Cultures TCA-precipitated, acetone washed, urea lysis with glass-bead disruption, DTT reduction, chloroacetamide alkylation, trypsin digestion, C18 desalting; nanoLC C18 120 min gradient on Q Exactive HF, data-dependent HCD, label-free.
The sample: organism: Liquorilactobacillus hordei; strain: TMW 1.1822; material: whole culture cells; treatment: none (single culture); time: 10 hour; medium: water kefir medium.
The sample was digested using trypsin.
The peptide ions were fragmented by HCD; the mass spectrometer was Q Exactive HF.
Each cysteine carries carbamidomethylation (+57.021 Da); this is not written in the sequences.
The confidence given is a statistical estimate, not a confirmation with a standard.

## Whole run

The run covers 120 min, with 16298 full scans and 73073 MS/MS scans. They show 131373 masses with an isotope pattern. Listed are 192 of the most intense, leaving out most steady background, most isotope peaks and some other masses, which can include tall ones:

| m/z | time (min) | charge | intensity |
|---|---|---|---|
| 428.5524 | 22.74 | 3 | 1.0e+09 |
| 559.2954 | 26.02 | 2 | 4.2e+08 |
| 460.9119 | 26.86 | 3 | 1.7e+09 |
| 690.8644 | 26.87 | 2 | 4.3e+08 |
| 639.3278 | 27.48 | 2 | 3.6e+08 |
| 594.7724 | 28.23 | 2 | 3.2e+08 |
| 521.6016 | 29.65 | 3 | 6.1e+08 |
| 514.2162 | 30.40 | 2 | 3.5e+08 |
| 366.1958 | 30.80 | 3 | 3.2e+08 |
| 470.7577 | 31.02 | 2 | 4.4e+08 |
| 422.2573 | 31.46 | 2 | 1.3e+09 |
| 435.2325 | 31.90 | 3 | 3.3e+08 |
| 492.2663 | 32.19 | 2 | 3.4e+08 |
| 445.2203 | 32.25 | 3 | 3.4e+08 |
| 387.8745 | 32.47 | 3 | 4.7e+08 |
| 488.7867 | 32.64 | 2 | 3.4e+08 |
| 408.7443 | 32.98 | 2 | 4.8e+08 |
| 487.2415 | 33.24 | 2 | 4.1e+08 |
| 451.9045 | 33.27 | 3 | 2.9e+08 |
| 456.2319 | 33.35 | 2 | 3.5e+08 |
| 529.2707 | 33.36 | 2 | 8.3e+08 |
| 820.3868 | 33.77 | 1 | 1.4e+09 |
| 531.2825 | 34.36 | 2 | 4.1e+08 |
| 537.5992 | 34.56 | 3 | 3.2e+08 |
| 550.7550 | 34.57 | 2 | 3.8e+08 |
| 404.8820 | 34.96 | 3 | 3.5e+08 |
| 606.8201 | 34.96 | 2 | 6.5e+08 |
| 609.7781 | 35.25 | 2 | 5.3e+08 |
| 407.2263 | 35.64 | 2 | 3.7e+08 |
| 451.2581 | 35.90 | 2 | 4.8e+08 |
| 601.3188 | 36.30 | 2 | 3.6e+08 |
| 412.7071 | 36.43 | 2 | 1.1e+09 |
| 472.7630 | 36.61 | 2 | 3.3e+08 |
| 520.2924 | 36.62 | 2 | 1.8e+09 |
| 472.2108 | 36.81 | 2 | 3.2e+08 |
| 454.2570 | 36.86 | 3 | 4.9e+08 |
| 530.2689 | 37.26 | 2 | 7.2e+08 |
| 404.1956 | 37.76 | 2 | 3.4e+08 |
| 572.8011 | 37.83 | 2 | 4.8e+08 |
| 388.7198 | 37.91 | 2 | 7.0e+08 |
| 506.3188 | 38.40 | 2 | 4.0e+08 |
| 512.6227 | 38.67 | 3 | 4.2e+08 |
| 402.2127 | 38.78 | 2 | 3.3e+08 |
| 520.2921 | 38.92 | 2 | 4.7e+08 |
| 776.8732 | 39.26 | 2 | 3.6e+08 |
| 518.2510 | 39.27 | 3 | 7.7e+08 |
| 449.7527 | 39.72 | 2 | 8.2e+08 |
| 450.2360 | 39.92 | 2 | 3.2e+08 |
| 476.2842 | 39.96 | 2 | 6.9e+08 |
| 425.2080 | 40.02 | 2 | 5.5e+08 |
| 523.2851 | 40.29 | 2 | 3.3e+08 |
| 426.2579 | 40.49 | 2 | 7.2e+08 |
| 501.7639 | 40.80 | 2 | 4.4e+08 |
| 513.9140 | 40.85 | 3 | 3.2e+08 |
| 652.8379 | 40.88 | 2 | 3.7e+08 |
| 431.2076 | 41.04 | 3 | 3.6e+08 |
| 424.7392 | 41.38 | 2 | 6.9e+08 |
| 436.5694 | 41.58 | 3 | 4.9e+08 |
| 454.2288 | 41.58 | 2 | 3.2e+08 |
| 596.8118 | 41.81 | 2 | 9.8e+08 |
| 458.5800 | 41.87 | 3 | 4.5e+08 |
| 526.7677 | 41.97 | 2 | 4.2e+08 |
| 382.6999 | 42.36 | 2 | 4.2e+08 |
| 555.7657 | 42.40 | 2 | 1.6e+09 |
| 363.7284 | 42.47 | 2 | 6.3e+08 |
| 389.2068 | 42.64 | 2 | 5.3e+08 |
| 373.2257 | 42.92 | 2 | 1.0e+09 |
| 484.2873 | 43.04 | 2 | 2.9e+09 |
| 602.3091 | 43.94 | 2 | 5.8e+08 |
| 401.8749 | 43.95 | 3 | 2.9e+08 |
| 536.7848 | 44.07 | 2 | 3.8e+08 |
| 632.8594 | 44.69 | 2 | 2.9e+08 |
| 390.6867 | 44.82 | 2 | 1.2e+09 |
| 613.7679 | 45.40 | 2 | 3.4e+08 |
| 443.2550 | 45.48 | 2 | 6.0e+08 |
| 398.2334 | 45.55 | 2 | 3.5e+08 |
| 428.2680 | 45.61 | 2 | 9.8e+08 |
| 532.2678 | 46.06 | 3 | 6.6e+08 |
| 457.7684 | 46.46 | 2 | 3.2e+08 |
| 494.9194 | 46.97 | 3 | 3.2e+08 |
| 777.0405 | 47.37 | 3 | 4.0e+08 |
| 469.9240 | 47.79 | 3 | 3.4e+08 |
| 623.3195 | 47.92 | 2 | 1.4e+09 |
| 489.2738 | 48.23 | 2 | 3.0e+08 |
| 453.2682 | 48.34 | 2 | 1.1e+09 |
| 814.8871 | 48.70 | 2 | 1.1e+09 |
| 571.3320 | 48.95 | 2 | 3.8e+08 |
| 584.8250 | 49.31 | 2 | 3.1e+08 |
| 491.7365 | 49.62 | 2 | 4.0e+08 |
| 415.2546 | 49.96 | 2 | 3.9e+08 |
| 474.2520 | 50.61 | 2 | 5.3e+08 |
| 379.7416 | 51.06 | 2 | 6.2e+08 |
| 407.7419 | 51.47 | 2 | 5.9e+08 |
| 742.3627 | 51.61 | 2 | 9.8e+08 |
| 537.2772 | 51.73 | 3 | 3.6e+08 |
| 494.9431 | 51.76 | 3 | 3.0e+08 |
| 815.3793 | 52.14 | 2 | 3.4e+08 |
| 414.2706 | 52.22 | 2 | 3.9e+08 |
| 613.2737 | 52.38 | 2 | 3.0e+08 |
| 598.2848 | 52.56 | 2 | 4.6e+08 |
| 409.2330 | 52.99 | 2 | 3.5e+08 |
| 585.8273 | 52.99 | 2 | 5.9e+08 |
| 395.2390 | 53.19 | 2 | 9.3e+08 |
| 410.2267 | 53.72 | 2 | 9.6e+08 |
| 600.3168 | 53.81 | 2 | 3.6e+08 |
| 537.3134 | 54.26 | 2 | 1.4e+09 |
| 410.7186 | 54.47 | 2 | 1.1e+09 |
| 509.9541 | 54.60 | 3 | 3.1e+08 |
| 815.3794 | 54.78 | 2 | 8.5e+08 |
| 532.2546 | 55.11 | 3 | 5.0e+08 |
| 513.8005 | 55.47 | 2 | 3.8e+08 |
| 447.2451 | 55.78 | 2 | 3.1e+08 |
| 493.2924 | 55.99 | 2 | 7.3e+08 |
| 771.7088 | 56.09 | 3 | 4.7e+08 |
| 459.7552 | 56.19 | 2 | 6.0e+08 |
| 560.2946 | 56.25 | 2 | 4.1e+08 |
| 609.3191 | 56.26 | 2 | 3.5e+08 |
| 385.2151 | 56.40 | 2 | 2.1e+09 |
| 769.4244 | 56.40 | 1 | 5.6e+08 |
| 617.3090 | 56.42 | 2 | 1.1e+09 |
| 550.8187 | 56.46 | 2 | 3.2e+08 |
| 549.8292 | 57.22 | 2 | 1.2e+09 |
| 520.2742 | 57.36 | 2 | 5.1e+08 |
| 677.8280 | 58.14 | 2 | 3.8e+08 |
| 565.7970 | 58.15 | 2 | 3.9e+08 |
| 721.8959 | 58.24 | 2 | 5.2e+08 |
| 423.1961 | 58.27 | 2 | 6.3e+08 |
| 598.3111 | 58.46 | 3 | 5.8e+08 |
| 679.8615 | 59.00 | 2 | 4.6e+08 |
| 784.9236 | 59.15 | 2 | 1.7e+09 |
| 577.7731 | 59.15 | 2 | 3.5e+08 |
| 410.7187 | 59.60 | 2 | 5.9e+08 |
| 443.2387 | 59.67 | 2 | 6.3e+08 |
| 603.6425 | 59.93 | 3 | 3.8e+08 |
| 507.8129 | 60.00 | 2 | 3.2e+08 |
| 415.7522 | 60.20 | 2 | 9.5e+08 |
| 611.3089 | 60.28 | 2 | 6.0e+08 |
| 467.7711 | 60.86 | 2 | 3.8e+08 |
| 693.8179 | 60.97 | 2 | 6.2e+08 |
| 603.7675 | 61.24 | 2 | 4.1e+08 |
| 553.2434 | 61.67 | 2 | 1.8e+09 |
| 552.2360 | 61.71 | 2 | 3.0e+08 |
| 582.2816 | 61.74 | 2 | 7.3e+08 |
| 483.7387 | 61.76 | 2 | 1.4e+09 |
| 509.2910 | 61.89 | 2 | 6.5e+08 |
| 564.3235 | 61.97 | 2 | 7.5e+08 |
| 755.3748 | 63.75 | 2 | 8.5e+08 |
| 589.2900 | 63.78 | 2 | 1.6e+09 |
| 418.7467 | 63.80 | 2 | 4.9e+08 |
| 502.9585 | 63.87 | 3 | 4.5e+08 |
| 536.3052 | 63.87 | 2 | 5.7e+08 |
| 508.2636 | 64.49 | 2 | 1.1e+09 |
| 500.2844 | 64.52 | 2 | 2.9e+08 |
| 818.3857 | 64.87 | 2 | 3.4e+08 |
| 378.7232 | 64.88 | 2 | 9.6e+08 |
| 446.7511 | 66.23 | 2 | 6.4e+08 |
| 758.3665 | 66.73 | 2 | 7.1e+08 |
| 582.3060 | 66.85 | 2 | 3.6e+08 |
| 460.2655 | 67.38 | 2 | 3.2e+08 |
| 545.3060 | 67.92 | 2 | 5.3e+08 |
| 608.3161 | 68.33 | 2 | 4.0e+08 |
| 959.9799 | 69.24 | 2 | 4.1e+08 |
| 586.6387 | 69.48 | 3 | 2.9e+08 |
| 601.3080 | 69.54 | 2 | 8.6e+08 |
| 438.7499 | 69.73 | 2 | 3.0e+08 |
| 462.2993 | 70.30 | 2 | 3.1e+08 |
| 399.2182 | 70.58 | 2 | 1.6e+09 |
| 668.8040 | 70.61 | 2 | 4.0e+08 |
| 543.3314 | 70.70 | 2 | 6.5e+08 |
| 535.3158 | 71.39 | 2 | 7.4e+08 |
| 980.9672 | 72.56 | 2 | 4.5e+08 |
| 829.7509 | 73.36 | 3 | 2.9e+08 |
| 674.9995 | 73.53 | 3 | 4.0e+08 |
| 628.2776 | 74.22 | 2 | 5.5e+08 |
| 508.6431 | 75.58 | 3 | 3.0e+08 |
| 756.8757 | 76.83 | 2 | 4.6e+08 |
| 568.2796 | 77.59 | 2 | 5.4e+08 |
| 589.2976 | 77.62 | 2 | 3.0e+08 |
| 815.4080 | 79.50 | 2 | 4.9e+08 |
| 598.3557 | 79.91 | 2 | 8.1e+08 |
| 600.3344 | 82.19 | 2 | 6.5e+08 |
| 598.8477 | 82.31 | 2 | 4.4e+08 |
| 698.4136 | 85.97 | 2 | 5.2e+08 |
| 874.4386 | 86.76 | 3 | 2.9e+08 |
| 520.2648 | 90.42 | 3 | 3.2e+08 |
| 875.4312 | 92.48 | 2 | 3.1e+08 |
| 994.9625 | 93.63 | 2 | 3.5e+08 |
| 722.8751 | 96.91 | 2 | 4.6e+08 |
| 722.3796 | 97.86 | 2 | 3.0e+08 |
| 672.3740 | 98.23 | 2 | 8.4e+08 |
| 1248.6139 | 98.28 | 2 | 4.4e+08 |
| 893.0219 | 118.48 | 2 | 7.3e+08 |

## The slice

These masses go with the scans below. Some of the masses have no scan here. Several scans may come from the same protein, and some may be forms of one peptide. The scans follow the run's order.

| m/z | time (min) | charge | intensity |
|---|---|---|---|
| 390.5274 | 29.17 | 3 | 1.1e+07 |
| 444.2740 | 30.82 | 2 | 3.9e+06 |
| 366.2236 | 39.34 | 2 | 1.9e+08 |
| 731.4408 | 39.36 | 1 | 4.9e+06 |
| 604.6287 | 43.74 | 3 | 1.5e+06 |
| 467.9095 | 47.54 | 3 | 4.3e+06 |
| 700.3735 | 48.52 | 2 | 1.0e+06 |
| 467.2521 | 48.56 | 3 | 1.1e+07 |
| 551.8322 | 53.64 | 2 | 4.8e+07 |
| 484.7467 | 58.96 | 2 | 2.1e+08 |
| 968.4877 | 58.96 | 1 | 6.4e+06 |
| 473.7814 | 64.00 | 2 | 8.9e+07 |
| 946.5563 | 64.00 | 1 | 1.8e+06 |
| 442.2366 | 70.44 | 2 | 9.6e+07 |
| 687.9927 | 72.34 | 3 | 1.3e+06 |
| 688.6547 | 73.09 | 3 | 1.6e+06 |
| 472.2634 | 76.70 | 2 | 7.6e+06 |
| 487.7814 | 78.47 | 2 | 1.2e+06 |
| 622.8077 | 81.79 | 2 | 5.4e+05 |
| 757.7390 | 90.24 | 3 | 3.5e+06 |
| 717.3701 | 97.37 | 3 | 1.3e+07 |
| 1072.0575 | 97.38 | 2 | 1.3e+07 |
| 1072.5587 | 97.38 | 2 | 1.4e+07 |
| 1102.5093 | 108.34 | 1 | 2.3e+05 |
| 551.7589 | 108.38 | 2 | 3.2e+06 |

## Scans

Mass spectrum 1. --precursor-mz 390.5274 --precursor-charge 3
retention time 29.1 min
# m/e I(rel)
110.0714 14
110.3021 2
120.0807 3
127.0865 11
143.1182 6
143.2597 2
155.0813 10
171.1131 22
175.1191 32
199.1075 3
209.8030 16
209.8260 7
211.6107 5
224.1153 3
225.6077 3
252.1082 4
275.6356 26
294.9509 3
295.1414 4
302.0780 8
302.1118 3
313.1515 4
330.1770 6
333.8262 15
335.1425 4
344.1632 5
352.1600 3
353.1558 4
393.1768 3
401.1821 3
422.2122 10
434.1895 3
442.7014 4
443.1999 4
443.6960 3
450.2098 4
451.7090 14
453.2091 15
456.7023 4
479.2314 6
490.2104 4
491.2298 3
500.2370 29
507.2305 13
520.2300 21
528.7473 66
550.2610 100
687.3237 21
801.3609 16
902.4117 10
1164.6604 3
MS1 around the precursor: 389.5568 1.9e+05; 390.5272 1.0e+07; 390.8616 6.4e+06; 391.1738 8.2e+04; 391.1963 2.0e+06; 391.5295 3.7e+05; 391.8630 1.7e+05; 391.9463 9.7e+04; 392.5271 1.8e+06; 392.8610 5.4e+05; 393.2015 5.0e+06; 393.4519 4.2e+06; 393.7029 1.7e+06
Candidate: IGPTNHPYDR - secure
From: Chloramphenicol acetyltransferase (BSQ49_09545, A0A3Q8CMY1, Liquorilactobacillus hordei)
Ions assigned: 110.0714 (H immonium), 127.0865 (int GP-28), 143.1182 (a2), 155.0813 (int GP), 171.1131 (b2), 175.1191 (y1), 199.1075 (int PT), 224.1153 (int NH-28), 252.1082 (int NH), 275.6356 (y4(2+)), 295.1414 (int PTN-18), 313.1515 (int PTN), 333.8262 (y8(3+)), 344.1632 (y5(2+)), 353.1558 (int TNH), 401.1821 (y6(2+)), 442.7014 (y7-18(2+)), 443.1999 (y7-17(2+)), 450.2098 (int PTNH), 451.7090 (y7(2+)), 453.2091 (y3), 491.2298 (y8-18(2+)), 500.2370 (y8(2+)), 520.2300 (y9-17(2+)), 528.7473 (y9(2+)), 550.2610 (y4), 687.3237 (y5), 801.3609 (y6), 902.4117 (y7)

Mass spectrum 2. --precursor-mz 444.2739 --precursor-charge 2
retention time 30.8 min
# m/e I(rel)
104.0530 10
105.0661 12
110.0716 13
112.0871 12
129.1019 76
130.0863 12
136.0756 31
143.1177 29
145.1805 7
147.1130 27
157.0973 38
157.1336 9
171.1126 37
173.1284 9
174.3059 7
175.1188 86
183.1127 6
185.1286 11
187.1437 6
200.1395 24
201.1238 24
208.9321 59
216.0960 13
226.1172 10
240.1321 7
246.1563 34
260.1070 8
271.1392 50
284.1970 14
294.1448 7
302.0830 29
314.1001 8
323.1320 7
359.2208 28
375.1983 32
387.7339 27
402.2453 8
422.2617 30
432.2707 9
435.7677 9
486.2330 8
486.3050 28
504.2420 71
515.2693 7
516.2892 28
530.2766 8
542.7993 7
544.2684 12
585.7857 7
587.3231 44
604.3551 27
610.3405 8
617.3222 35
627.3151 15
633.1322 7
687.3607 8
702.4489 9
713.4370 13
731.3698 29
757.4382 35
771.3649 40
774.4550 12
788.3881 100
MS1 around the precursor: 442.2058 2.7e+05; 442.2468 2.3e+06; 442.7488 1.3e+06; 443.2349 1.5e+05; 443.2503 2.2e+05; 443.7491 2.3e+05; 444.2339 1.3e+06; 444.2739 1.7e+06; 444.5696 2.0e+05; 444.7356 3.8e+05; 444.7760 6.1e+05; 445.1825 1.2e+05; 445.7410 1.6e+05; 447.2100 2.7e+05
Candidate: LGLATTRR - favoured
From: Small ribosomal subunit protein uS4 (rpsD, A0A3S6QNI3, Liquorilactobacillus hordei), if the peptide is right
Ions assigned: 112.0871 (R-17 immonium), 143.1177 (a2), 171.1126 (b2), 175.1188 (y1), 284.1970 (b3), 359.2208 (y6(2+)), 387.7339 (y7(2+)), 432.2707 (y3), 435.7677 (p-17(2+)), 516.2892 (y4-17), 587.3231 (y5-17), 604.3551 (y5), 713.4370 (b7), 757.4382 (y7-17), 774.4550 (y7)
Apparently also in the isolation window: VGNLEEAR, 2+, precursor 444.23. Ions: 157.0973 (b2), 246.1563 (y2), 271.1392 (b3), 375.1983 (y3), 504.2420 (y4), 617.3222 (y5), 731.3698 (y6), 788.3881 (y7)

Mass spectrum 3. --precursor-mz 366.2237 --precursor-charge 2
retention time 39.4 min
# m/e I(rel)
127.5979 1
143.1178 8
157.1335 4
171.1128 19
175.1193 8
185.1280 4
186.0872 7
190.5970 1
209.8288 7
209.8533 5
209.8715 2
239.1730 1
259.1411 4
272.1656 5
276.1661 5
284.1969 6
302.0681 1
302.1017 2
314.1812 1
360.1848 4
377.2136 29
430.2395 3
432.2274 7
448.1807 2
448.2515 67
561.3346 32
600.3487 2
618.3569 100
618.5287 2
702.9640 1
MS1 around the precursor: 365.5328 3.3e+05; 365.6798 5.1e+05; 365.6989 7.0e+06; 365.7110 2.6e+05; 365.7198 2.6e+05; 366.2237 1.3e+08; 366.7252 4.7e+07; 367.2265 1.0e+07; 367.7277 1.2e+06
Candidate: LGLATTR - secure
From: Small ribosomal subunit protein uS4 (rpsD, A0A3S6QNI3, Liquorilactobacillus hordei)
Ions assigned: 143.1178 (a2), 157.1335 (int LA-28), 171.1128 (b2), 175.1193 (y1), 185.1280 (int LA), 259.1411 (y2-17), 272.1656 (y5-18(2+)), 276.1661 (y2), 284.1969 (b3), 360.1848 (y3-17), 377.2136 (y3), 430.2395 (y4-18), 448.2515 (y4), 561.3346 (y5), 600.3487 (y6-18), 618.3569 (y6)

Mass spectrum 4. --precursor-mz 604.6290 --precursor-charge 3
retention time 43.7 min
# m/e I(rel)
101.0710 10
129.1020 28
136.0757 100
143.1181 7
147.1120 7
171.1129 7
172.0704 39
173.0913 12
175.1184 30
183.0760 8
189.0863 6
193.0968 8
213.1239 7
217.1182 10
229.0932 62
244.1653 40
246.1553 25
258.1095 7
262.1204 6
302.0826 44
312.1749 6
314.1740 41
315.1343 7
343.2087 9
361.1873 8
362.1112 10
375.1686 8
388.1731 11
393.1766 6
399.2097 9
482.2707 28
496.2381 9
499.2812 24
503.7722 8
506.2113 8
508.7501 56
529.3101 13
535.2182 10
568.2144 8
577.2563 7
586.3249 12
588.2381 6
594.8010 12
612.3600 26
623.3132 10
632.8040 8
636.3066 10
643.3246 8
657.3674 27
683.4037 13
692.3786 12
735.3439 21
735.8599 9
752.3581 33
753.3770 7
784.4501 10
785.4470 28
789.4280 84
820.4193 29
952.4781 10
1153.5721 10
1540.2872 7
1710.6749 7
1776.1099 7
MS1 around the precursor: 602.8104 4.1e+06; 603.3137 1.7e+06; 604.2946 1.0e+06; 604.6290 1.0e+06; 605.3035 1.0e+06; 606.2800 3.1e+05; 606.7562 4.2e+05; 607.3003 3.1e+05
Candidate: none found

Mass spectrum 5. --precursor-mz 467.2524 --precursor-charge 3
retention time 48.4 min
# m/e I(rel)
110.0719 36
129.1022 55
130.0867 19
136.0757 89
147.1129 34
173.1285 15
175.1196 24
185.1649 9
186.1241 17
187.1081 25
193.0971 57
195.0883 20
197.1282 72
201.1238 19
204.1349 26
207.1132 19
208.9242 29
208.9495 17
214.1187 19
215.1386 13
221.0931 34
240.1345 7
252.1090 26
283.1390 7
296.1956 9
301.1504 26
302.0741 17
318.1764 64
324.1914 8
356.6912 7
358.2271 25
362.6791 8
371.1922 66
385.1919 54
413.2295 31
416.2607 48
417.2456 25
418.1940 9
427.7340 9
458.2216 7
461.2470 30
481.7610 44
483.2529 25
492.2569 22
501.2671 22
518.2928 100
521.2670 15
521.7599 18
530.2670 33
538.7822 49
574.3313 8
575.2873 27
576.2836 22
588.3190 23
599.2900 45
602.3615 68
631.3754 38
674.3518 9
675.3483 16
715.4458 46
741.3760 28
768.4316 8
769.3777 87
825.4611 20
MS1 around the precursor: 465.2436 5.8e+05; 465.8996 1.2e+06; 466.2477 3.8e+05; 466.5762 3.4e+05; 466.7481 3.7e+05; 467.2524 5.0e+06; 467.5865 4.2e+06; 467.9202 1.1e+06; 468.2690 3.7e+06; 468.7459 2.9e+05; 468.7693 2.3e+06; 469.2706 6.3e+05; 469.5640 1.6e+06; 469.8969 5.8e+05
Candidate: [Gln->pyro-Glu]-QLVNHGHITVNGK - secure
From: Small ribosomal subunit protein uS4 (rpsD, A0A3S6QNI3, Liquorilactobacillus hordei)
Ions assigned: 110.0719 (H immonium), 129.1022 (y1-18), 130.0867 (y1-17), 147.1129 (y1), 173.1285 (int TV-28), 186.1241 (y2-18), 187.1081 (y2-17), 195.0883 (int HG), 197.1282 (a2), 201.1238 (int TV), 204.1349 (y2), 207.1132 (b2-18), 214.1187 (int VN), 215.1386 (int IT), 252.1090 (int NH), 296.1956 (a3), 301.1504 (y3-17), 318.1764 (y3), 324.1914 (b3), 385.1919 (b7(2+)), 413.2295 (y8(2+)), 417.2456 (y4), 461.2470 (p-18(3+)), 481.7610 (y9(2+)), 483.2529 (b9-18(2+)), 492.2569 (b9(2+)), 501.2671 (y5-17), 518.2928 (y5), 530.2670 (y10-17(2+)), 538.7822 (y10(2+)), 575.2873 (b5), 588.3190 (y11(2+)), 631.3754 (y6), 741.3760 (a7), 768.4316 (y7), 769.3777 (b7), 825.4611 (y8)

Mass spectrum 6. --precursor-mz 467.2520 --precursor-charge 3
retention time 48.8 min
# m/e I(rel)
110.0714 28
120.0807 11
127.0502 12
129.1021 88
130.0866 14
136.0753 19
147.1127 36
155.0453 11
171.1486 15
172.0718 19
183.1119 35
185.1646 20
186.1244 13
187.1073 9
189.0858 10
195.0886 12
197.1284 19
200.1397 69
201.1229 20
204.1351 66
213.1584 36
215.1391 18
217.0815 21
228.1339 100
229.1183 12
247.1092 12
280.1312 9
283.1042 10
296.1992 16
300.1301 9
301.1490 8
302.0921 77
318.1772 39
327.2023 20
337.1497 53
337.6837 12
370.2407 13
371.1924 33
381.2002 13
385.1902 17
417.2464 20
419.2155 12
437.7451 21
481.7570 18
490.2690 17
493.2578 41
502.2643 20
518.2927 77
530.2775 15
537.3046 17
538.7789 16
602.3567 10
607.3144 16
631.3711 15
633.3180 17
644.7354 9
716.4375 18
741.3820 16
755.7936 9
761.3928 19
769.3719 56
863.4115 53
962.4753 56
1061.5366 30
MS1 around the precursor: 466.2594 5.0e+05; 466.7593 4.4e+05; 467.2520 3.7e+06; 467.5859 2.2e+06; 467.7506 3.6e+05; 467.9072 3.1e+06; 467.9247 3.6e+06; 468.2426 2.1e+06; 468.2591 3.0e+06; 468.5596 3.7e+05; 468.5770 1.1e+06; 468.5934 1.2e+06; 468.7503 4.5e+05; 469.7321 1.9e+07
The same precursor as scan 5 and at about the same time. Shared peaks include scan 5's y1, y2, y3, y4, y5, y6, y9(2+) and y10(2+).
Candidate: [Gln->pyro-Glu]-QLVNHGHITVNGK - secure
From: Small ribosomal subunit protein uS4 (rpsD, A0A3S6QNI3, Liquorilactobacillus hordei)
Ions assigned: 110.0714 (H immonium), 129.1021 (y1-18), 130.0866 (y1-17), 147.1127 (y1), 186.1244 (y2-18), 187.1073 (y2-17), 197.1284 (a2), 204.1351 (y2), 296.1992 (a3), 301.1490 (y3-17), 318.1772 (y3), 327.2023 (int LVN), 385.1902 (b7(2+)), 417.2464 (y4), 481.7570 (y9(2+)), 518.2927 (y5), 530.2775 (y10-17(2+)), 538.7789 (y10(2+)), 631.3711 (y6), 741.3820 (a7), 769.3719 (b7)

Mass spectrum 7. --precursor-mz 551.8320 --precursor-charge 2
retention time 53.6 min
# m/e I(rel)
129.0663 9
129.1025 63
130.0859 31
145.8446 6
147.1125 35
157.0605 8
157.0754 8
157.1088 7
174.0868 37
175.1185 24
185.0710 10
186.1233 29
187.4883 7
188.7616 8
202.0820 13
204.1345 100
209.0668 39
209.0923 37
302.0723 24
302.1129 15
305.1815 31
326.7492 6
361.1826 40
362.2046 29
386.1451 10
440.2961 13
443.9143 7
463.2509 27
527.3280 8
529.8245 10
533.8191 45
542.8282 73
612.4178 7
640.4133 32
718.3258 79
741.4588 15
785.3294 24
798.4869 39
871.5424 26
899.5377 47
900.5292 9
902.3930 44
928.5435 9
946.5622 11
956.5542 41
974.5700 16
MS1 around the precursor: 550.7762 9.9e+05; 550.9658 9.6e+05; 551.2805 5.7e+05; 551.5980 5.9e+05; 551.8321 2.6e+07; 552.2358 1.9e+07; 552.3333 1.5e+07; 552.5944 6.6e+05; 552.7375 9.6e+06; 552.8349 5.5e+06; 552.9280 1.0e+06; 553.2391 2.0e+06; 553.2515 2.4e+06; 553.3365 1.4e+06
Candidate: RLGISLTGTGK - secure
From: Small ribosomal subunit protein uS4 (rpsD, A0A3S6QNI3, Liquorilactobacillus hordei)
Ions assigned: 129.1025 (y1-18), 130.0859 (y1-17), 147.1125 (y1), 186.1233 (y2-18), 204.1345 (y2), 305.1815 (y3), 362.2046 (y4), 440.2961 (b4), 463.2509 (y5), 527.3280 (b5), 542.8282 (p-18(2+)), 612.4178 (a6), 640.4133 (b6), 741.4588 (b7), 798.4869 (b8), 899.5377 (b9), 928.5435 (y10-18), 946.5622 (y10), 956.5542 (b10)

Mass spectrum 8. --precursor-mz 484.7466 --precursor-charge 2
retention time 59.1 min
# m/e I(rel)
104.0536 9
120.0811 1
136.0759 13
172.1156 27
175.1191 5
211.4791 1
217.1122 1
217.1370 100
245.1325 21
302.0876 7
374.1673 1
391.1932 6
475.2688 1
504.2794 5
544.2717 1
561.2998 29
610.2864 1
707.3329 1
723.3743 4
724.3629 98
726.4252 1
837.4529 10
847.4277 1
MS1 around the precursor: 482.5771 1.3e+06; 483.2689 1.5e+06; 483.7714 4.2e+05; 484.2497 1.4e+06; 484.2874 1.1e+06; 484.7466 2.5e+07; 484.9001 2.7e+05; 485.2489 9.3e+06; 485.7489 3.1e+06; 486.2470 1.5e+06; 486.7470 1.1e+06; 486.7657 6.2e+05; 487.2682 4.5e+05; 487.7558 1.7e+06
Candidate: MIYGLSER - secure
From: Small ribosomal subunit protein uS4 (rpsD, A0A3S6QNI3, Liquorilactobacillus hordei)
Ions assigned: 104.0536 (M immonium), 136.0759 (Y immonium), 175.1191 (y1), 217.1370 (a2), 245.1325 (b2), 374.1673 (y3-17), 391.1932 (y3), 504.2794 (y4), 544.2717 (y5-17), 561.2998 (y5), 707.3329 (y6-17), 724.3629 (y6), 837.4529 (y7)

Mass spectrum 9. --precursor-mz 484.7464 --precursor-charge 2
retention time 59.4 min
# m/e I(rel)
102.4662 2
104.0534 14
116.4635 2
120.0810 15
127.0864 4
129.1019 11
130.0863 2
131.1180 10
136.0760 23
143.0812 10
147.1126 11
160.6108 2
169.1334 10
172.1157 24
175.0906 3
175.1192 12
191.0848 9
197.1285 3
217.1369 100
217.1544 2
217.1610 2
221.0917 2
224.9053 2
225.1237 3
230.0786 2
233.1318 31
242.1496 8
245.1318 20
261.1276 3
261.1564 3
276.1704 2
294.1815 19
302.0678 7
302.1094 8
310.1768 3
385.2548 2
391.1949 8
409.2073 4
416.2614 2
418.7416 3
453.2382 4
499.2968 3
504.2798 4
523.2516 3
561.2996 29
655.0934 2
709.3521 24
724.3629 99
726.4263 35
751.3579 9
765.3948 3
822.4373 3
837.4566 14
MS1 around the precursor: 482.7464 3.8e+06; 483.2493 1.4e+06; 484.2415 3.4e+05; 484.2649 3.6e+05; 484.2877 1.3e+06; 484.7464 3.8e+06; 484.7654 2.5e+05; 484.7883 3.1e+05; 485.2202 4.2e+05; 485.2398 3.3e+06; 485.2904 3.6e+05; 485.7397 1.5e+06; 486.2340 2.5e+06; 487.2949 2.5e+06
The same precursor as scan 8 and at about the same time. Shared peaks include that scan's b2, y1, y3, y4, y5 and y6.
Candidate: MIYGLSER - secure
From: Small ribosomal subunit protein uS4 (rpsD, A0A3S6QNI3, Liquorilactobacillus hordei)
Ions assigned: 104.0534 (M immonium), 136.0760 (Y immonium), 175.1192 (y1), 217.1369 (a2), 221.0917 (int YG), 245.1318 (b2), 391.1949 (y3), 504.2798 (y4), 561.2996 (y5), 724.3629 (y6)

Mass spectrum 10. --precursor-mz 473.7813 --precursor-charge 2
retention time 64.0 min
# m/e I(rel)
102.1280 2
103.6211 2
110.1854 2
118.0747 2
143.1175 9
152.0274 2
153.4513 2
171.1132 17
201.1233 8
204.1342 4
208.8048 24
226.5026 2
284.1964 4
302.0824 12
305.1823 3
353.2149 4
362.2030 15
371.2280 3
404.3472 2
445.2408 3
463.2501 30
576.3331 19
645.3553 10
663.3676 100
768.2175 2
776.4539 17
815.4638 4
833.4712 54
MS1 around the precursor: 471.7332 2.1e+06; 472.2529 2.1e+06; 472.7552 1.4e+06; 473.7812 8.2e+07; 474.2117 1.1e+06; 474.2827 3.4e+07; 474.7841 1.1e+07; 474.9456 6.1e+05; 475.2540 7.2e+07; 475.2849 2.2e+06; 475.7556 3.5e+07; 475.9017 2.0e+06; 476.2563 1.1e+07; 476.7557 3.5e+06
Compared with scan 7, the neutral mass is about 156.10 Da lighter. Recurring here: that scan's y2, y3, y4 and y5. Shifted by that mass: scan 7's b4 to 284.1964 (b3 here), b5 to 371.2280 (b4 here).
Candidate: LGISLTGTGK - secure
From: Small ribosomal subunit protein uS4 (rpsD, A0A3S6QNI3, Liquorilactobacillus hordei)
Ions assigned: 143.1175 (a2), 171.1132 (b2), 201.1233 (int IS), 204.1342 (y2), 284.1964 (b3), 305.1823 (y3), 353.2149 (b4-18), 362.2030 (y4), 371.2280 (b4), 445.2408 (y5-18), 463.2501 (y5), 576.3331 (y6), 645.3553 (y7-18), 663.3676 (y7), 776.4539 (y8), 815.4638 (y9-18), 833.4712 (y9)

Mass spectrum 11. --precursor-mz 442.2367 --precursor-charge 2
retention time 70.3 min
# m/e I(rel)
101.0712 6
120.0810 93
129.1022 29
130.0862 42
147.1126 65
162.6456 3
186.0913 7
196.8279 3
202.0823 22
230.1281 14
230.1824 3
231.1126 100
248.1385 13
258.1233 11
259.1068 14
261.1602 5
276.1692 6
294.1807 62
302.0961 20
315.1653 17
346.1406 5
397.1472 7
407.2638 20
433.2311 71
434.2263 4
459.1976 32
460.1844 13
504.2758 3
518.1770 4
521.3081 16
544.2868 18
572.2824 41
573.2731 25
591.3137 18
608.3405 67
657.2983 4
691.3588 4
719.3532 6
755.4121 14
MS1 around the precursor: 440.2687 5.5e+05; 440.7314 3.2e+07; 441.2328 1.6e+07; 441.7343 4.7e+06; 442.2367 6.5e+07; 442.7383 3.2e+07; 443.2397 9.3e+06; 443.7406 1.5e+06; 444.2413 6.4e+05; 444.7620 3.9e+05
Candidate: QFSNLFK - secure
From: Small ribosomal subunit protein uS4 (rpsD, A0A3S6QNI3, Liquorilactobacillus hordei)
Ions assigned: 101.0712 (a1), 120.0810 (F immonium), 129.1022 (y1-18), 130.0862 (y1-17), 147.1126 (y1), 202.0823 (int SN), 248.1385 (a2), 258.1233 (b2-18), 259.1068 (b2-17), 261.1602 (y4(2+)), 276.1692 (y2-18), 294.1807 (y2), 315.1653 (int SNL), 346.1406 (b3-17), 407.2638 (y3), 433.2311 (p-18(2+)), 459.1976 (b4-18), 460.1844 (b4-17), 504.2758 (y4-17), 521.3081 (y4), 572.2824 (b5-18), 573.2731 (b5-17), 591.3137 (y5-17), 608.3405 (y5), 719.3532 (b6-18), 755.4121 (y6)

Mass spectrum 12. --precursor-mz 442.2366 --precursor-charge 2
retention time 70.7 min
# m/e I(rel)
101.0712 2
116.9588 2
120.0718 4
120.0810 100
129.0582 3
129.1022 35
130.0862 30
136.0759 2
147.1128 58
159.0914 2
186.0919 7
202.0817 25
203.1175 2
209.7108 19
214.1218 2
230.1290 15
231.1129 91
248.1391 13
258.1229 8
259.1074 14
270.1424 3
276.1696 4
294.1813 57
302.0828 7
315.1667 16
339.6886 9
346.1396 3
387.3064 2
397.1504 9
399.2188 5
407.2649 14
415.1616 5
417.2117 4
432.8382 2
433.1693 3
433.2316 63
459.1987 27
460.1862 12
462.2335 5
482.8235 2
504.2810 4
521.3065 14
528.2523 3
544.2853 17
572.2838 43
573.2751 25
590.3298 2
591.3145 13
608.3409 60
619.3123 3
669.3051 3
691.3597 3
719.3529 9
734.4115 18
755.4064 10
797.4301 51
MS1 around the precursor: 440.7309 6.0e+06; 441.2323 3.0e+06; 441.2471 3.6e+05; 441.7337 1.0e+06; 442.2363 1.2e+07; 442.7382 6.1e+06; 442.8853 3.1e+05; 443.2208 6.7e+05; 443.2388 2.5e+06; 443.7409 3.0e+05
Same precursor as scan 11 and at about the same time. Shared peaks include scan 11's y1, y2, y3, y4, y5 and y6.
Candidate: QFSNLFK - secure
From: Small ribosomal subunit protein uS4 (rpsD, A0A3S6QNI3, Liquorilactobacillus hordei)
Ions assigned: 101.0712 (a1), 120.0810 (F immonium), 129.1022 (y1-18), 130.0862 (y1-17), 147.1128 (y1), 202.0817 (int SN), 248.1391 (a2), 258.1229 (b2-18), 259.1074 (b2-17), 276.1696 (y2-18), 294.1813 (y2), 315.1667 (int SNL), 346.1396 (b3-17), 407.2649 (y3), 433.2316 (p-18(2+)), 459.1987 (b4-18), 460.1862 (b4-17), 462.2335 (int FSNL), 504.2810 (y4-17), 521.3065 (y4), 572.2838 (b5-18), 590.3298 (y5-18), 591.3145 (y5-17), 608.3409 (y5), 719.3529 (b6-18), 755.4064 (y6)

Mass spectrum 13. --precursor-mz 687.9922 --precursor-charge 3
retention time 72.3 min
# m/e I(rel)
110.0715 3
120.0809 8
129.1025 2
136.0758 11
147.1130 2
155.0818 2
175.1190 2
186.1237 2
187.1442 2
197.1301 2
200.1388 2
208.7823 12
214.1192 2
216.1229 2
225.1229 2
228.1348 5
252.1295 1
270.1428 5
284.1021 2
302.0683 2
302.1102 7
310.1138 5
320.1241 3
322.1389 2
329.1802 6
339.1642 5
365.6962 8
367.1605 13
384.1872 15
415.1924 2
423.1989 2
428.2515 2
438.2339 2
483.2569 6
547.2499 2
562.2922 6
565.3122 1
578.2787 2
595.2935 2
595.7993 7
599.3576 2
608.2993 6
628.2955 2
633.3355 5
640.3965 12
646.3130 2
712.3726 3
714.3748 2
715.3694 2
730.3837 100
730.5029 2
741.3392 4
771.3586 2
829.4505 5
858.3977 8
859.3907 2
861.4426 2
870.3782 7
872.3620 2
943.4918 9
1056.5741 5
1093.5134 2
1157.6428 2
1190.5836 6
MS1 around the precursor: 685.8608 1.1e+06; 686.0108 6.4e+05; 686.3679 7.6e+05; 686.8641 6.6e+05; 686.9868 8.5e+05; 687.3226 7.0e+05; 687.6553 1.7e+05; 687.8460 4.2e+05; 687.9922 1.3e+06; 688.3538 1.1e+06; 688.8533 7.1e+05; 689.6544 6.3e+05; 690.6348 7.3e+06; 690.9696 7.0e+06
Candidate: VSQHIFSYNGASYGFEQK - probable
From: Chloramphenicol acetyltransferase (BSQ49_09545, A0A3Q8CMY1, Liquorilactobacillus hordei)
Ions assigned: 110.0715 (H immonium), 120.0809 (F immonium), 129.1025 (y1-18), 136.0758 (Y immonium), 147.1130 (y1), 565.3122 (b5), 608.2993 (y5), 646.3130 (b12(2+)), 712.3726 (b6), 771.3586 (y6), 858.3977 (y7)

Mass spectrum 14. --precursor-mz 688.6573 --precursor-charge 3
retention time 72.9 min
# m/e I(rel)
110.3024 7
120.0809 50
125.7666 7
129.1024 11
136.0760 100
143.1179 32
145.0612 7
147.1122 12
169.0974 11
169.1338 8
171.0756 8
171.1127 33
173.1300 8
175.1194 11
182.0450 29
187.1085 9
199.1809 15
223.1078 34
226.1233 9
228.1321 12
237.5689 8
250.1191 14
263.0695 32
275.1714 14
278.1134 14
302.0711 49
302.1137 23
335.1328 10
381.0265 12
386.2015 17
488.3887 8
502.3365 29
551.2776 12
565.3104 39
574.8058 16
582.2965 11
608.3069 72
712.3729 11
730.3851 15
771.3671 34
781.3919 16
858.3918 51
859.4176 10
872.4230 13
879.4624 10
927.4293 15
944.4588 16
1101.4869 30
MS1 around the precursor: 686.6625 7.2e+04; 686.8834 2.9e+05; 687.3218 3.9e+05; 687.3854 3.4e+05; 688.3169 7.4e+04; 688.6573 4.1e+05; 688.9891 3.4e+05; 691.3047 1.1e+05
Candidate: VSQHIFSYN[Deamidated]GASYGFEQK picked at isotope +1 - probable
From: Chloramphenicol acetyltransferase (BSQ49_09545, A0A3Q8CMY1, Liquorilactobacillus hordei)
Ions assigned: 120.0809 (F immonium), 129.1024 (y1-18), 136.0760 (Y immonium), 147.1122 (y1), 169.0974 (b2-18), 187.1085 (b2), 275.1714 (y2), 386.2015 (y3-18), 551.2776 (y4), 565.3104 (b5), 608.3069 (y5), 712.3729 (b6), 771.3671 (y6), 781.3919 (b7-18), 858.3918 (y7), 944.4588 (b8-18), 1101.4869 (y10)

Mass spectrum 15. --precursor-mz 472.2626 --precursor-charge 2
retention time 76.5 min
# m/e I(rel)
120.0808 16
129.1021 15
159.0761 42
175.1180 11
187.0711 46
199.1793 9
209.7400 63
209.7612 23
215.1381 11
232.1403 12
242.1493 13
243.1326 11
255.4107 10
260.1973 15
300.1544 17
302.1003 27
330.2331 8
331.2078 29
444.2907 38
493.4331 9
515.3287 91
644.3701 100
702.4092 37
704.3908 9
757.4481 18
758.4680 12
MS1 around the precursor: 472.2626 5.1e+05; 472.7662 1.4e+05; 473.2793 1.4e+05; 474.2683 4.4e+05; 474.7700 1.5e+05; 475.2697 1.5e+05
Candidate: DALEAIVGR - secure
From: Small ribosomal subunit protein uS4 (rpsD, A0A3S6QNI3, Liquorilactobacillus hordei)
Ions assigned: 159.0761 (a2), 175.1180 (y1), 187.0711 (b2), 215.1381 (int LE-28), 232.1403 (y2), 243.1326 (int LE), 300.1544 (b3), 331.2078 (y3), 444.2907 (y4), 515.3287 (y5), 644.3701 (y6), 757.4481 (y7)

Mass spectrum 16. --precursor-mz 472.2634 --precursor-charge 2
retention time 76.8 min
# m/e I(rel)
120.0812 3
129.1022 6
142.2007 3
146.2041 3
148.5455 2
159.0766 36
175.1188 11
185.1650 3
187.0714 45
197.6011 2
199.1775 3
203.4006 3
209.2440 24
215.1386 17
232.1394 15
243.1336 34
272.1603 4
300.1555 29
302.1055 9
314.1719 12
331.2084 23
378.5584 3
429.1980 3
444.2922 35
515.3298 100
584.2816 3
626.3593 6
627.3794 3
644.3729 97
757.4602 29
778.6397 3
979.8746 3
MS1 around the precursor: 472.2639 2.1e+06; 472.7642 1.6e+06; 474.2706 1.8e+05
The same precursor as scan 15 and at about the same time. Shared peaks include that scan's b3, y1, y2, y3, y4, y5, y6 and y7.
Candidate: DALEAIVGR - secure
From: Small ribosomal subunit protein uS4 (rpsD, A0A3S6QNI3, Liquorilactobacillus hordei)
Ions assigned: 159.0766 (a2), 175.1188 (y1), 187.0714 (b2), 215.1386 (int LE-28), 232.1394 (y2), 243.1336 (int LE), 272.1603 (a3), 300.1555 (b3), 314.1719 (int ALE), 331.2084 (y3), 429.1980 (b4), 444.2922 (y4), 515.3298 (y5), 626.3593 (y6-18), 644.3729 (y6), 757.4602 (y7)

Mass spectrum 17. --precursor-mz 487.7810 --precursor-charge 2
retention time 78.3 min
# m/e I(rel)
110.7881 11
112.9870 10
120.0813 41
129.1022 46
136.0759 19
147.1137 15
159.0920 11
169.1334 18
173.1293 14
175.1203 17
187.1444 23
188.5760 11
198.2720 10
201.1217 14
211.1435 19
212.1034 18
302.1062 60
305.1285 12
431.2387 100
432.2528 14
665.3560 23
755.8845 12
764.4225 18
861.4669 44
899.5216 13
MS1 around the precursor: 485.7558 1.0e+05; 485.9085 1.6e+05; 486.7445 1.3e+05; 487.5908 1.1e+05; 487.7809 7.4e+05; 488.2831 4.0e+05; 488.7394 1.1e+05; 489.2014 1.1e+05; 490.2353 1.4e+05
Candidate: LPVEEFIK - favoured
From: Chloramphenicol acetyltransferase (BSQ49_09545, A0A3Q8CMY1, Liquorilactobacillus hordei), if the peptide is right
Ions assigned: 120.0813 (F immonium), 129.1022 (y1-18), 147.1137 (y1), 211.1435 (b2), 431.2387 (y7(2+)), 665.3560 (y5), 764.4225 (y6), 861.4669 (y7)

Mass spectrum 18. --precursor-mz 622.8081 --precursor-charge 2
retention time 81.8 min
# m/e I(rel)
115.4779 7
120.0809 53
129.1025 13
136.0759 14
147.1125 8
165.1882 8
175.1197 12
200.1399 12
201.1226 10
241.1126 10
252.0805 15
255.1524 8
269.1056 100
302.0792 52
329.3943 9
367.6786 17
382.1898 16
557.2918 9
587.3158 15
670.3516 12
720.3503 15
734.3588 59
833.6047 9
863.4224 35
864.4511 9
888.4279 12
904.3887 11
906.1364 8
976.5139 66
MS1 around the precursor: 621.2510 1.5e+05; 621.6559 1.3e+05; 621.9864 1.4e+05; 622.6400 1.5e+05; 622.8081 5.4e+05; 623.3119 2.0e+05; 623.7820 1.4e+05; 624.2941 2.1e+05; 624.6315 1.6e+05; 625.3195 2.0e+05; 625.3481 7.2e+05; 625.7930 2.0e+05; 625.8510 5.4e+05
Candidate: MHIEFPDLSR - probable
From: Chloramphenicol acetyltransferase (BSQ49_09545, A0A3Q8CMY1, Liquorilactobacillus hordei)
Ions assigned: 120.0809 (F immonium), 175.1197 (y1), 201.1226 (int LS), 241.1126 (a2), 269.1056 (b2), 382.1898 (b3), 557.2918 (y9(2+)), 587.3158 (y5), 863.4224 (y7), 976.5139 (y8)

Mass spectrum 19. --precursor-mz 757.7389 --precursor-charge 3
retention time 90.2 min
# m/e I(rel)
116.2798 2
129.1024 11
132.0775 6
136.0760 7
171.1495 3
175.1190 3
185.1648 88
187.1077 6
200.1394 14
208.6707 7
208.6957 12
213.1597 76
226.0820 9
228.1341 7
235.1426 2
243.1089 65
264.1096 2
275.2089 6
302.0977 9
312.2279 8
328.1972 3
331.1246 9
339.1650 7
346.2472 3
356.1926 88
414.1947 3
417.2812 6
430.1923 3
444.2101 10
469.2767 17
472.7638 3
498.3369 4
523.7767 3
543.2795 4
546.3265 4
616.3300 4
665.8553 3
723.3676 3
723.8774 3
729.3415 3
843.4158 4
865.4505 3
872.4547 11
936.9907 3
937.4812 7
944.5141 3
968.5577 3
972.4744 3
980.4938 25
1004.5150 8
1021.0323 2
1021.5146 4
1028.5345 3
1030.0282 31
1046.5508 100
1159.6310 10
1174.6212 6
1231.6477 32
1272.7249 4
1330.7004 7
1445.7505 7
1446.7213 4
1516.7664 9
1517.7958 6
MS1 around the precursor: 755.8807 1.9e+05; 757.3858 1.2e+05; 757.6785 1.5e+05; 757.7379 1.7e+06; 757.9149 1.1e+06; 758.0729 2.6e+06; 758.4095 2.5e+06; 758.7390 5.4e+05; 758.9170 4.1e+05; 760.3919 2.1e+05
Candidate: LVVSENIADVGGLNCALEAAKK - secure
From: Peptidase M13 (BSQ49_11725, A0A3Q8CTP1, Liquorilactobacillus hordei)
Ions assigned: 129.1024 (y1-18), 185.1648 (a2), 187.1077 (int VS), 200.1394 (int AK), 213.1597 (b2), 228.1341 (int NI), 275.2089 (y2), 312.2279 (b3), 331.1246 (int SEN), 346.2472 (y3), 417.2812 (y4), 430.1923 (int VSEN), 444.2101 (int SENI), 546.3265 (y5), 616.3300 (y12(2+)), 665.8553 (y13(2+)), 723.3676 (y14(2+)), 872.4547 (y17(2+)), 936.9907 (y18(2+)), 980.4938 (y19(2+)), 1004.5150 (y9), 1021.0323 (y20-18(2+)), 1021.5146 (y20-17(2+)), 1030.0282 (y20(2+)), 1174.6212 (y11), 1231.6477 (y12), 1330.7004 (y13), 1445.7505 (y14), 1516.7664 (y15)
Apparently also in the isolation window: NQLIPPTFVSVDGK, 2+, precursor 757.91. Ions: 243.1089 (b2), 356.1926 (b3), 469.2767 (b4), 1046.5508 (y10), 1159.6310 (y11), 1272.7249 (y12)

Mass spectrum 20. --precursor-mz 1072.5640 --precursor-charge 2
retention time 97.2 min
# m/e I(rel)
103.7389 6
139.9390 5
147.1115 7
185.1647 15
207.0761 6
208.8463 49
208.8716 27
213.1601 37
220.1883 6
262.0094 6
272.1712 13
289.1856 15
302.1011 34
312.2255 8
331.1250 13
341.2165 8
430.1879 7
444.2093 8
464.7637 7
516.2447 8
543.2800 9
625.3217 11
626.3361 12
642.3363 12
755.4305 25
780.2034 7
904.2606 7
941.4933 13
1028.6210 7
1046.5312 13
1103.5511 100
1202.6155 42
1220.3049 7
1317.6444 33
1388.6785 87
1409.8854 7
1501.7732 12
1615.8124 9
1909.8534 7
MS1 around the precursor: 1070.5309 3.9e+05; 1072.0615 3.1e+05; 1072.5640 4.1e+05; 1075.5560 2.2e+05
Candidate: LVVSENIADVGGLNCALEAAK picked at isotope +1 - secure
From: Peptidase M13 (BSQ49_11725, A0A3Q8CTP1, Liquorilactobacillus hordei)
Ions assigned: 147.1115 (y1), 185.1647 (a2), 213.1601 (b2), 289.1856 (y3), 312.2255 (b3), 331.1250 (int SEN), 444.2093 (int SENI), 543.2800 (y11-18(2+)), 625.3217 (b6-17), 642.3363 (b6), 755.4305 (b7), 941.4933 (b9), 1046.5312 (y10), 1103.5511 (y11), 1202.6155 (y12), 1317.6444 (y13), 1388.6785 (y14), 1501.7732 (y15), 1615.8124 (y16)

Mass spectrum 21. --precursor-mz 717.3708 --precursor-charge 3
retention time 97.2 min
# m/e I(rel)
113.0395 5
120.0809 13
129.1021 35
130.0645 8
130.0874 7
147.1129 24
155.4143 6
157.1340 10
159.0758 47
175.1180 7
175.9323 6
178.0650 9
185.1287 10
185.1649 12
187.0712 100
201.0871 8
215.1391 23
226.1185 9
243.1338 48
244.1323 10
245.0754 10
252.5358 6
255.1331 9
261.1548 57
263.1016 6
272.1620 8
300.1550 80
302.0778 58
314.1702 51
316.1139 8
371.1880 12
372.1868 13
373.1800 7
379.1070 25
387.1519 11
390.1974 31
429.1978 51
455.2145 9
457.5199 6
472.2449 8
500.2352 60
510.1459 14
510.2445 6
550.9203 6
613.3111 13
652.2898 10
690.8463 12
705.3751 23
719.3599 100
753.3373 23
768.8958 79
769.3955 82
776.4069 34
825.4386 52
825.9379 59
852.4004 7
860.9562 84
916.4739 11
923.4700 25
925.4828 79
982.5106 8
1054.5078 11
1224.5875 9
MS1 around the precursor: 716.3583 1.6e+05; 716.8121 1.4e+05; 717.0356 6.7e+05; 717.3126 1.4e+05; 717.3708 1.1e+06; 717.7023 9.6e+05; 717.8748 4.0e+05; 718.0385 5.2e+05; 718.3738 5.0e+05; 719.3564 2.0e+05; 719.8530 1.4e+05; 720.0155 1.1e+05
Candidate: DALEAIVGRPQFVTFDENK picked at isotope +1 - secure
From: Small ribosomal subunit protein uS4 (rpsD, A0A3S6QNI3, Liquorilactobacillus hordei)
Ions assigned: 120.0809 (F immonium), 129.1021 (y1-18), 130.0874 (y1-17), 147.1129 (y1), 157.1340 (int AL-28), 159.0758 (a2), 185.1287 (int AL), 187.0712 (b2), 201.0871 (int EA), 215.1391 (int LE-28), 226.1185 (int PQ), 243.1338 (int LE), 244.1323 (y2-17), 245.0754 (int DE), 261.1548 (y2), 263.1016 (int FD), 272.1620 (a3), 300.1550 (b3), 314.1702 (int ALE), 372.1868 (y3-18), 390.1974 (y3), 429.1978 (b4), 500.2352 (b5), 613.3111 (b6), 652.2898 (y5), 690.8463 (y11(2+)), 719.3599 (y12(2+)), 753.3373 (y6), 768.8958 (y13(2+)), 769.3955 (b8), 825.4386 (y14(2+)), 825.9379 (y14(2+) isotope), 852.4004 (y7), 860.9562 (y15(2+)), 916.4739 (y16-18(2+)), 925.4828 (y16(2+)), 1224.5875 (y10)

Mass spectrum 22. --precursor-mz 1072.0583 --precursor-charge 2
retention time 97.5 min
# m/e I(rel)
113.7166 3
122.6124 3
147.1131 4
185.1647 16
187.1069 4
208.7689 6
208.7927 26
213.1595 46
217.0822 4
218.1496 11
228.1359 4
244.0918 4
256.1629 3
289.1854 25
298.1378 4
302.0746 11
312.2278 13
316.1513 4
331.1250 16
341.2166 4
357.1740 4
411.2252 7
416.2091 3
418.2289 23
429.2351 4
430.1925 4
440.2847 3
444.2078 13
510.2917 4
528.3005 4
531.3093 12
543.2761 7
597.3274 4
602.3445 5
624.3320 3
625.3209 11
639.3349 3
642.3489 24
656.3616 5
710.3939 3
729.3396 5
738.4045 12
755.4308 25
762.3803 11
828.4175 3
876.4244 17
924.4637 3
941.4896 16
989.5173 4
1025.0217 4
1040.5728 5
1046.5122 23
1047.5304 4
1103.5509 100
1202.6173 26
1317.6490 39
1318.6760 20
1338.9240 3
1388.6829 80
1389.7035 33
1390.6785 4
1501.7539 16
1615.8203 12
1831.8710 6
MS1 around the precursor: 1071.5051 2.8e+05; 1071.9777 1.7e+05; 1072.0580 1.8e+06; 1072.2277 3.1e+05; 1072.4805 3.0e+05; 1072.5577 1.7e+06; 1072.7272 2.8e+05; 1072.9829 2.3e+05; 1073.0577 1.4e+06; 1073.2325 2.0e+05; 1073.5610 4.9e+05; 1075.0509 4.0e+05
Against scan 19, the neutral mass is about 128.09 Da lighter. Recurring here: that scan's b2 and b3. Shifted by that mass: that scan's y2 to 147.1131 (y1 here), y3 to 218.1496 (y2 here), y4 to 289.1854 (y3 here), y5 to 418.2289 (y4 here), y9 to 876.4244 (y8 here).
Candidate: LVVSENIADVGGLNCALEAAK - secure
From: Peptidase M13 (BSQ49_11725, A0A3Q8CTP1, Liquorilactobacillus hordei)
Ions assigned: 147.1131 (y1), 185.1647 (a2), 187.1069 (int VS), 213.1595 (b2), 217.0822 (int SE), 218.1496 (y2), 228.1359 (int NI), 244.0918 (int EN), 289.1854 (y3), 298.1378 (int VSE-18), 312.2278 (b3), 316.1513 (int VSE), 331.1250 (int SEN), 357.1740 (int ENI), 418.2289 (y4), 430.1925 (int VSEN), 444.2078 (int SENI), 510.2917 (b5-18), 528.3005 (b5), 531.3093 (y5), 543.2761 (y11-18(2+)), 602.3445 (y6), 624.3320 (b6-18), 625.3209 (b6-17), 642.3489 (b6), 738.4045 (b7-17), 755.4308 (b7), 762.3803 (y7), 876.4244 (y8), 924.4637 (b9-17), 941.4896 (b9), 989.5173 (y9), 1040.5728 (b10), 1046.5122 (y10), 1103.5509 (y11), 1202.6173 (y12), 1317.6490 (y13), 1388.6829 (y14), 1501.7539 (y15), 1615.8203 (y16), 1831.8710 (y18)

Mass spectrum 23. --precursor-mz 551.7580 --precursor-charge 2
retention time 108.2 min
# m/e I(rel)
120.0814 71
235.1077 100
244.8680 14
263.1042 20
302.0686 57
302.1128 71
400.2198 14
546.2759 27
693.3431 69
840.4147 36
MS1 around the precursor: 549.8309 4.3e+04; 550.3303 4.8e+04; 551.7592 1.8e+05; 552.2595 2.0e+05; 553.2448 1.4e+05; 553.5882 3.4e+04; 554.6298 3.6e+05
Candidate: DFFFNWAR - probable
From: Peptidase M13 (BSQ49_11725, A0A3Q8CTP1, Liquorilactobacillus hordei)
Ions assigned: 120.0814 (F immonium), 235.1077 (a2), 263.1042 (b2), 546.2759 (y4), 693.3431 (y5), 840.4147 (y6)

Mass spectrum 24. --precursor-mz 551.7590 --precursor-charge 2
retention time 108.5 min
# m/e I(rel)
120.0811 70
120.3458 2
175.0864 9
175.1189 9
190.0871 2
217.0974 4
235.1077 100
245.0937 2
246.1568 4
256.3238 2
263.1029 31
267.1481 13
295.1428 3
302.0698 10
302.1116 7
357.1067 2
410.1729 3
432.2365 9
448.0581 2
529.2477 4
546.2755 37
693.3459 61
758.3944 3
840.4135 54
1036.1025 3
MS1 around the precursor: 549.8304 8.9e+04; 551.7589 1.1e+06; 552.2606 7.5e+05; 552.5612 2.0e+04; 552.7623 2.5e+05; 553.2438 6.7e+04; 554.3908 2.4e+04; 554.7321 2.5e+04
The same precursor as scan 23 and at about the same time. The peaks in common include scan 23's b2, y4, y5 and y6.
Candidate: DFFFNWAR - secure
From: Peptidase M13 (BSQ49_11725, A0A3Q8CTP1, Liquorilactobacillus hordei)
Ions assigned: 120.0811 (F immonium), 175.1189 (y1), 235.1077 (a2), 245.0937 (b2-18), 246.1568 (y2), 263.1029 (b2), 267.1481 (int FF-28), 295.1428 (int FF), 410.1729 (b3), 432.2365 (y3), 529.2477 (y4-17), 546.2755 (y4), 693.3459 (y5), 840.4135 (y6)

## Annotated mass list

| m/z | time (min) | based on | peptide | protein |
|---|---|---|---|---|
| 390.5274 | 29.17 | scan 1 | IGPTNHPYDR | Chloramphenicol acetyltransferase (A0A3Q8CMY1) |
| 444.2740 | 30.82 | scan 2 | LGLATTRR (uncertain) | rpsD, if the peptide is right |
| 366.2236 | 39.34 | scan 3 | LGLATTR | rpsD |
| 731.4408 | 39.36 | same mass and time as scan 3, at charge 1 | LGLATTR | rpsD |
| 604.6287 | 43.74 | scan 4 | unlabelled | - |
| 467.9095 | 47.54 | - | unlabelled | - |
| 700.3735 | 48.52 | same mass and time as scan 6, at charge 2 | [Gln->pyro-Glu]-QLVNHGHITVNGK | rpsD |
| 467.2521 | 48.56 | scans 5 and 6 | [Gln->pyro-Glu]-QLVNHGHITVNGK | rpsD |
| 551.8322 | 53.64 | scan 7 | RLGISLTGTGK | rpsD |
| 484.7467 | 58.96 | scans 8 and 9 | MIYGLSER | rpsD |
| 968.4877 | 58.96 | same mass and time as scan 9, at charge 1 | MIYGLSER | rpsD |
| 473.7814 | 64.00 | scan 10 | LGISLTGTGK | rpsD |
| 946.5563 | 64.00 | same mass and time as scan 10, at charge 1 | LGISLTGTGK | rpsD |
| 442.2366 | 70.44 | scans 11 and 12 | QFSNLFK | rpsD |
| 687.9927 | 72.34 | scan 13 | VSQHIFSYNGASYGFEQK | Chloramphenicol acetyltransferase (A0A3Q8CMY1) |
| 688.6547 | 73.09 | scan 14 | VSQHIFSYN[Deamidated]GASYGFEQK picked at isotope +1 | Chloramphenicol acetyltransferase (A0A3Q8CMY1) |
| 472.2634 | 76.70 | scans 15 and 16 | DALEAIVGR | rpsD |
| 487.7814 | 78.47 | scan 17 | LPVEEFIK (uncertain) | Chloramphenicol acetyltransferase (A0A3Q8CMY1), if the peptide is right |
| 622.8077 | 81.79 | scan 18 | MHIEFPDLSR | Chloramphenicol acetyltransferase (A0A3Q8CMY1) |
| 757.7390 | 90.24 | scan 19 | LVVSENIADVGGLNCALEAAKK | Peptidase M13 (A0A3Q8CTP1) |
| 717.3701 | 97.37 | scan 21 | DALEAIVGRPQFVTFDENK picked at isotope +1 | rpsD |
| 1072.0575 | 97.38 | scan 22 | LVVSENIADVGGLNCALEAAK | Peptidase M13 (A0A3Q8CTP1) |
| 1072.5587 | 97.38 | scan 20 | LVVSENIADVGGLNCALEAAK picked at isotope +1 | Peptidase M13 (A0A3Q8CTP1) |
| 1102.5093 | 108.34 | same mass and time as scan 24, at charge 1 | DFFFNWAR | Peptidase M13 (A0A3Q8CTP1) |
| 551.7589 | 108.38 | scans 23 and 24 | DFFFNWAR | Peptidase M13 (A0A3Q8CTP1) |

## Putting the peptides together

- Scans 1, 13, 14 and 18: 3 peptides of Chloramphenicol acetyltransferase (BSQ49_09545, A0A3Q8CMY1, Liquorilactobacillus hordei). These scans cover residues 1-10 and 72-99 of its 208 residues. Scan 17 may belong here too.
- Scans 3, 5, 6, 7, 8, 9, 10, 11, 12, 15, 16 and 21: 8 peptides of Small ribosomal subunit protein uS4 (rpsD, A0A3S6QNI3, Liquorilactobacillus hordei). These scans cover residues 14-24, 59-73, 102-108, 113-125 and 154-172 of its 202 residues. Scan 2 may belong here too.
- Scans 19, 20, 22, 23 and 24: 3 peptides of Peptidase M13 (BSQ49_11725, A0A3Q8CTP1, Liquorilactobacillus hordei). These scans cover residues 539-560 and 568-575 of its 635 residues.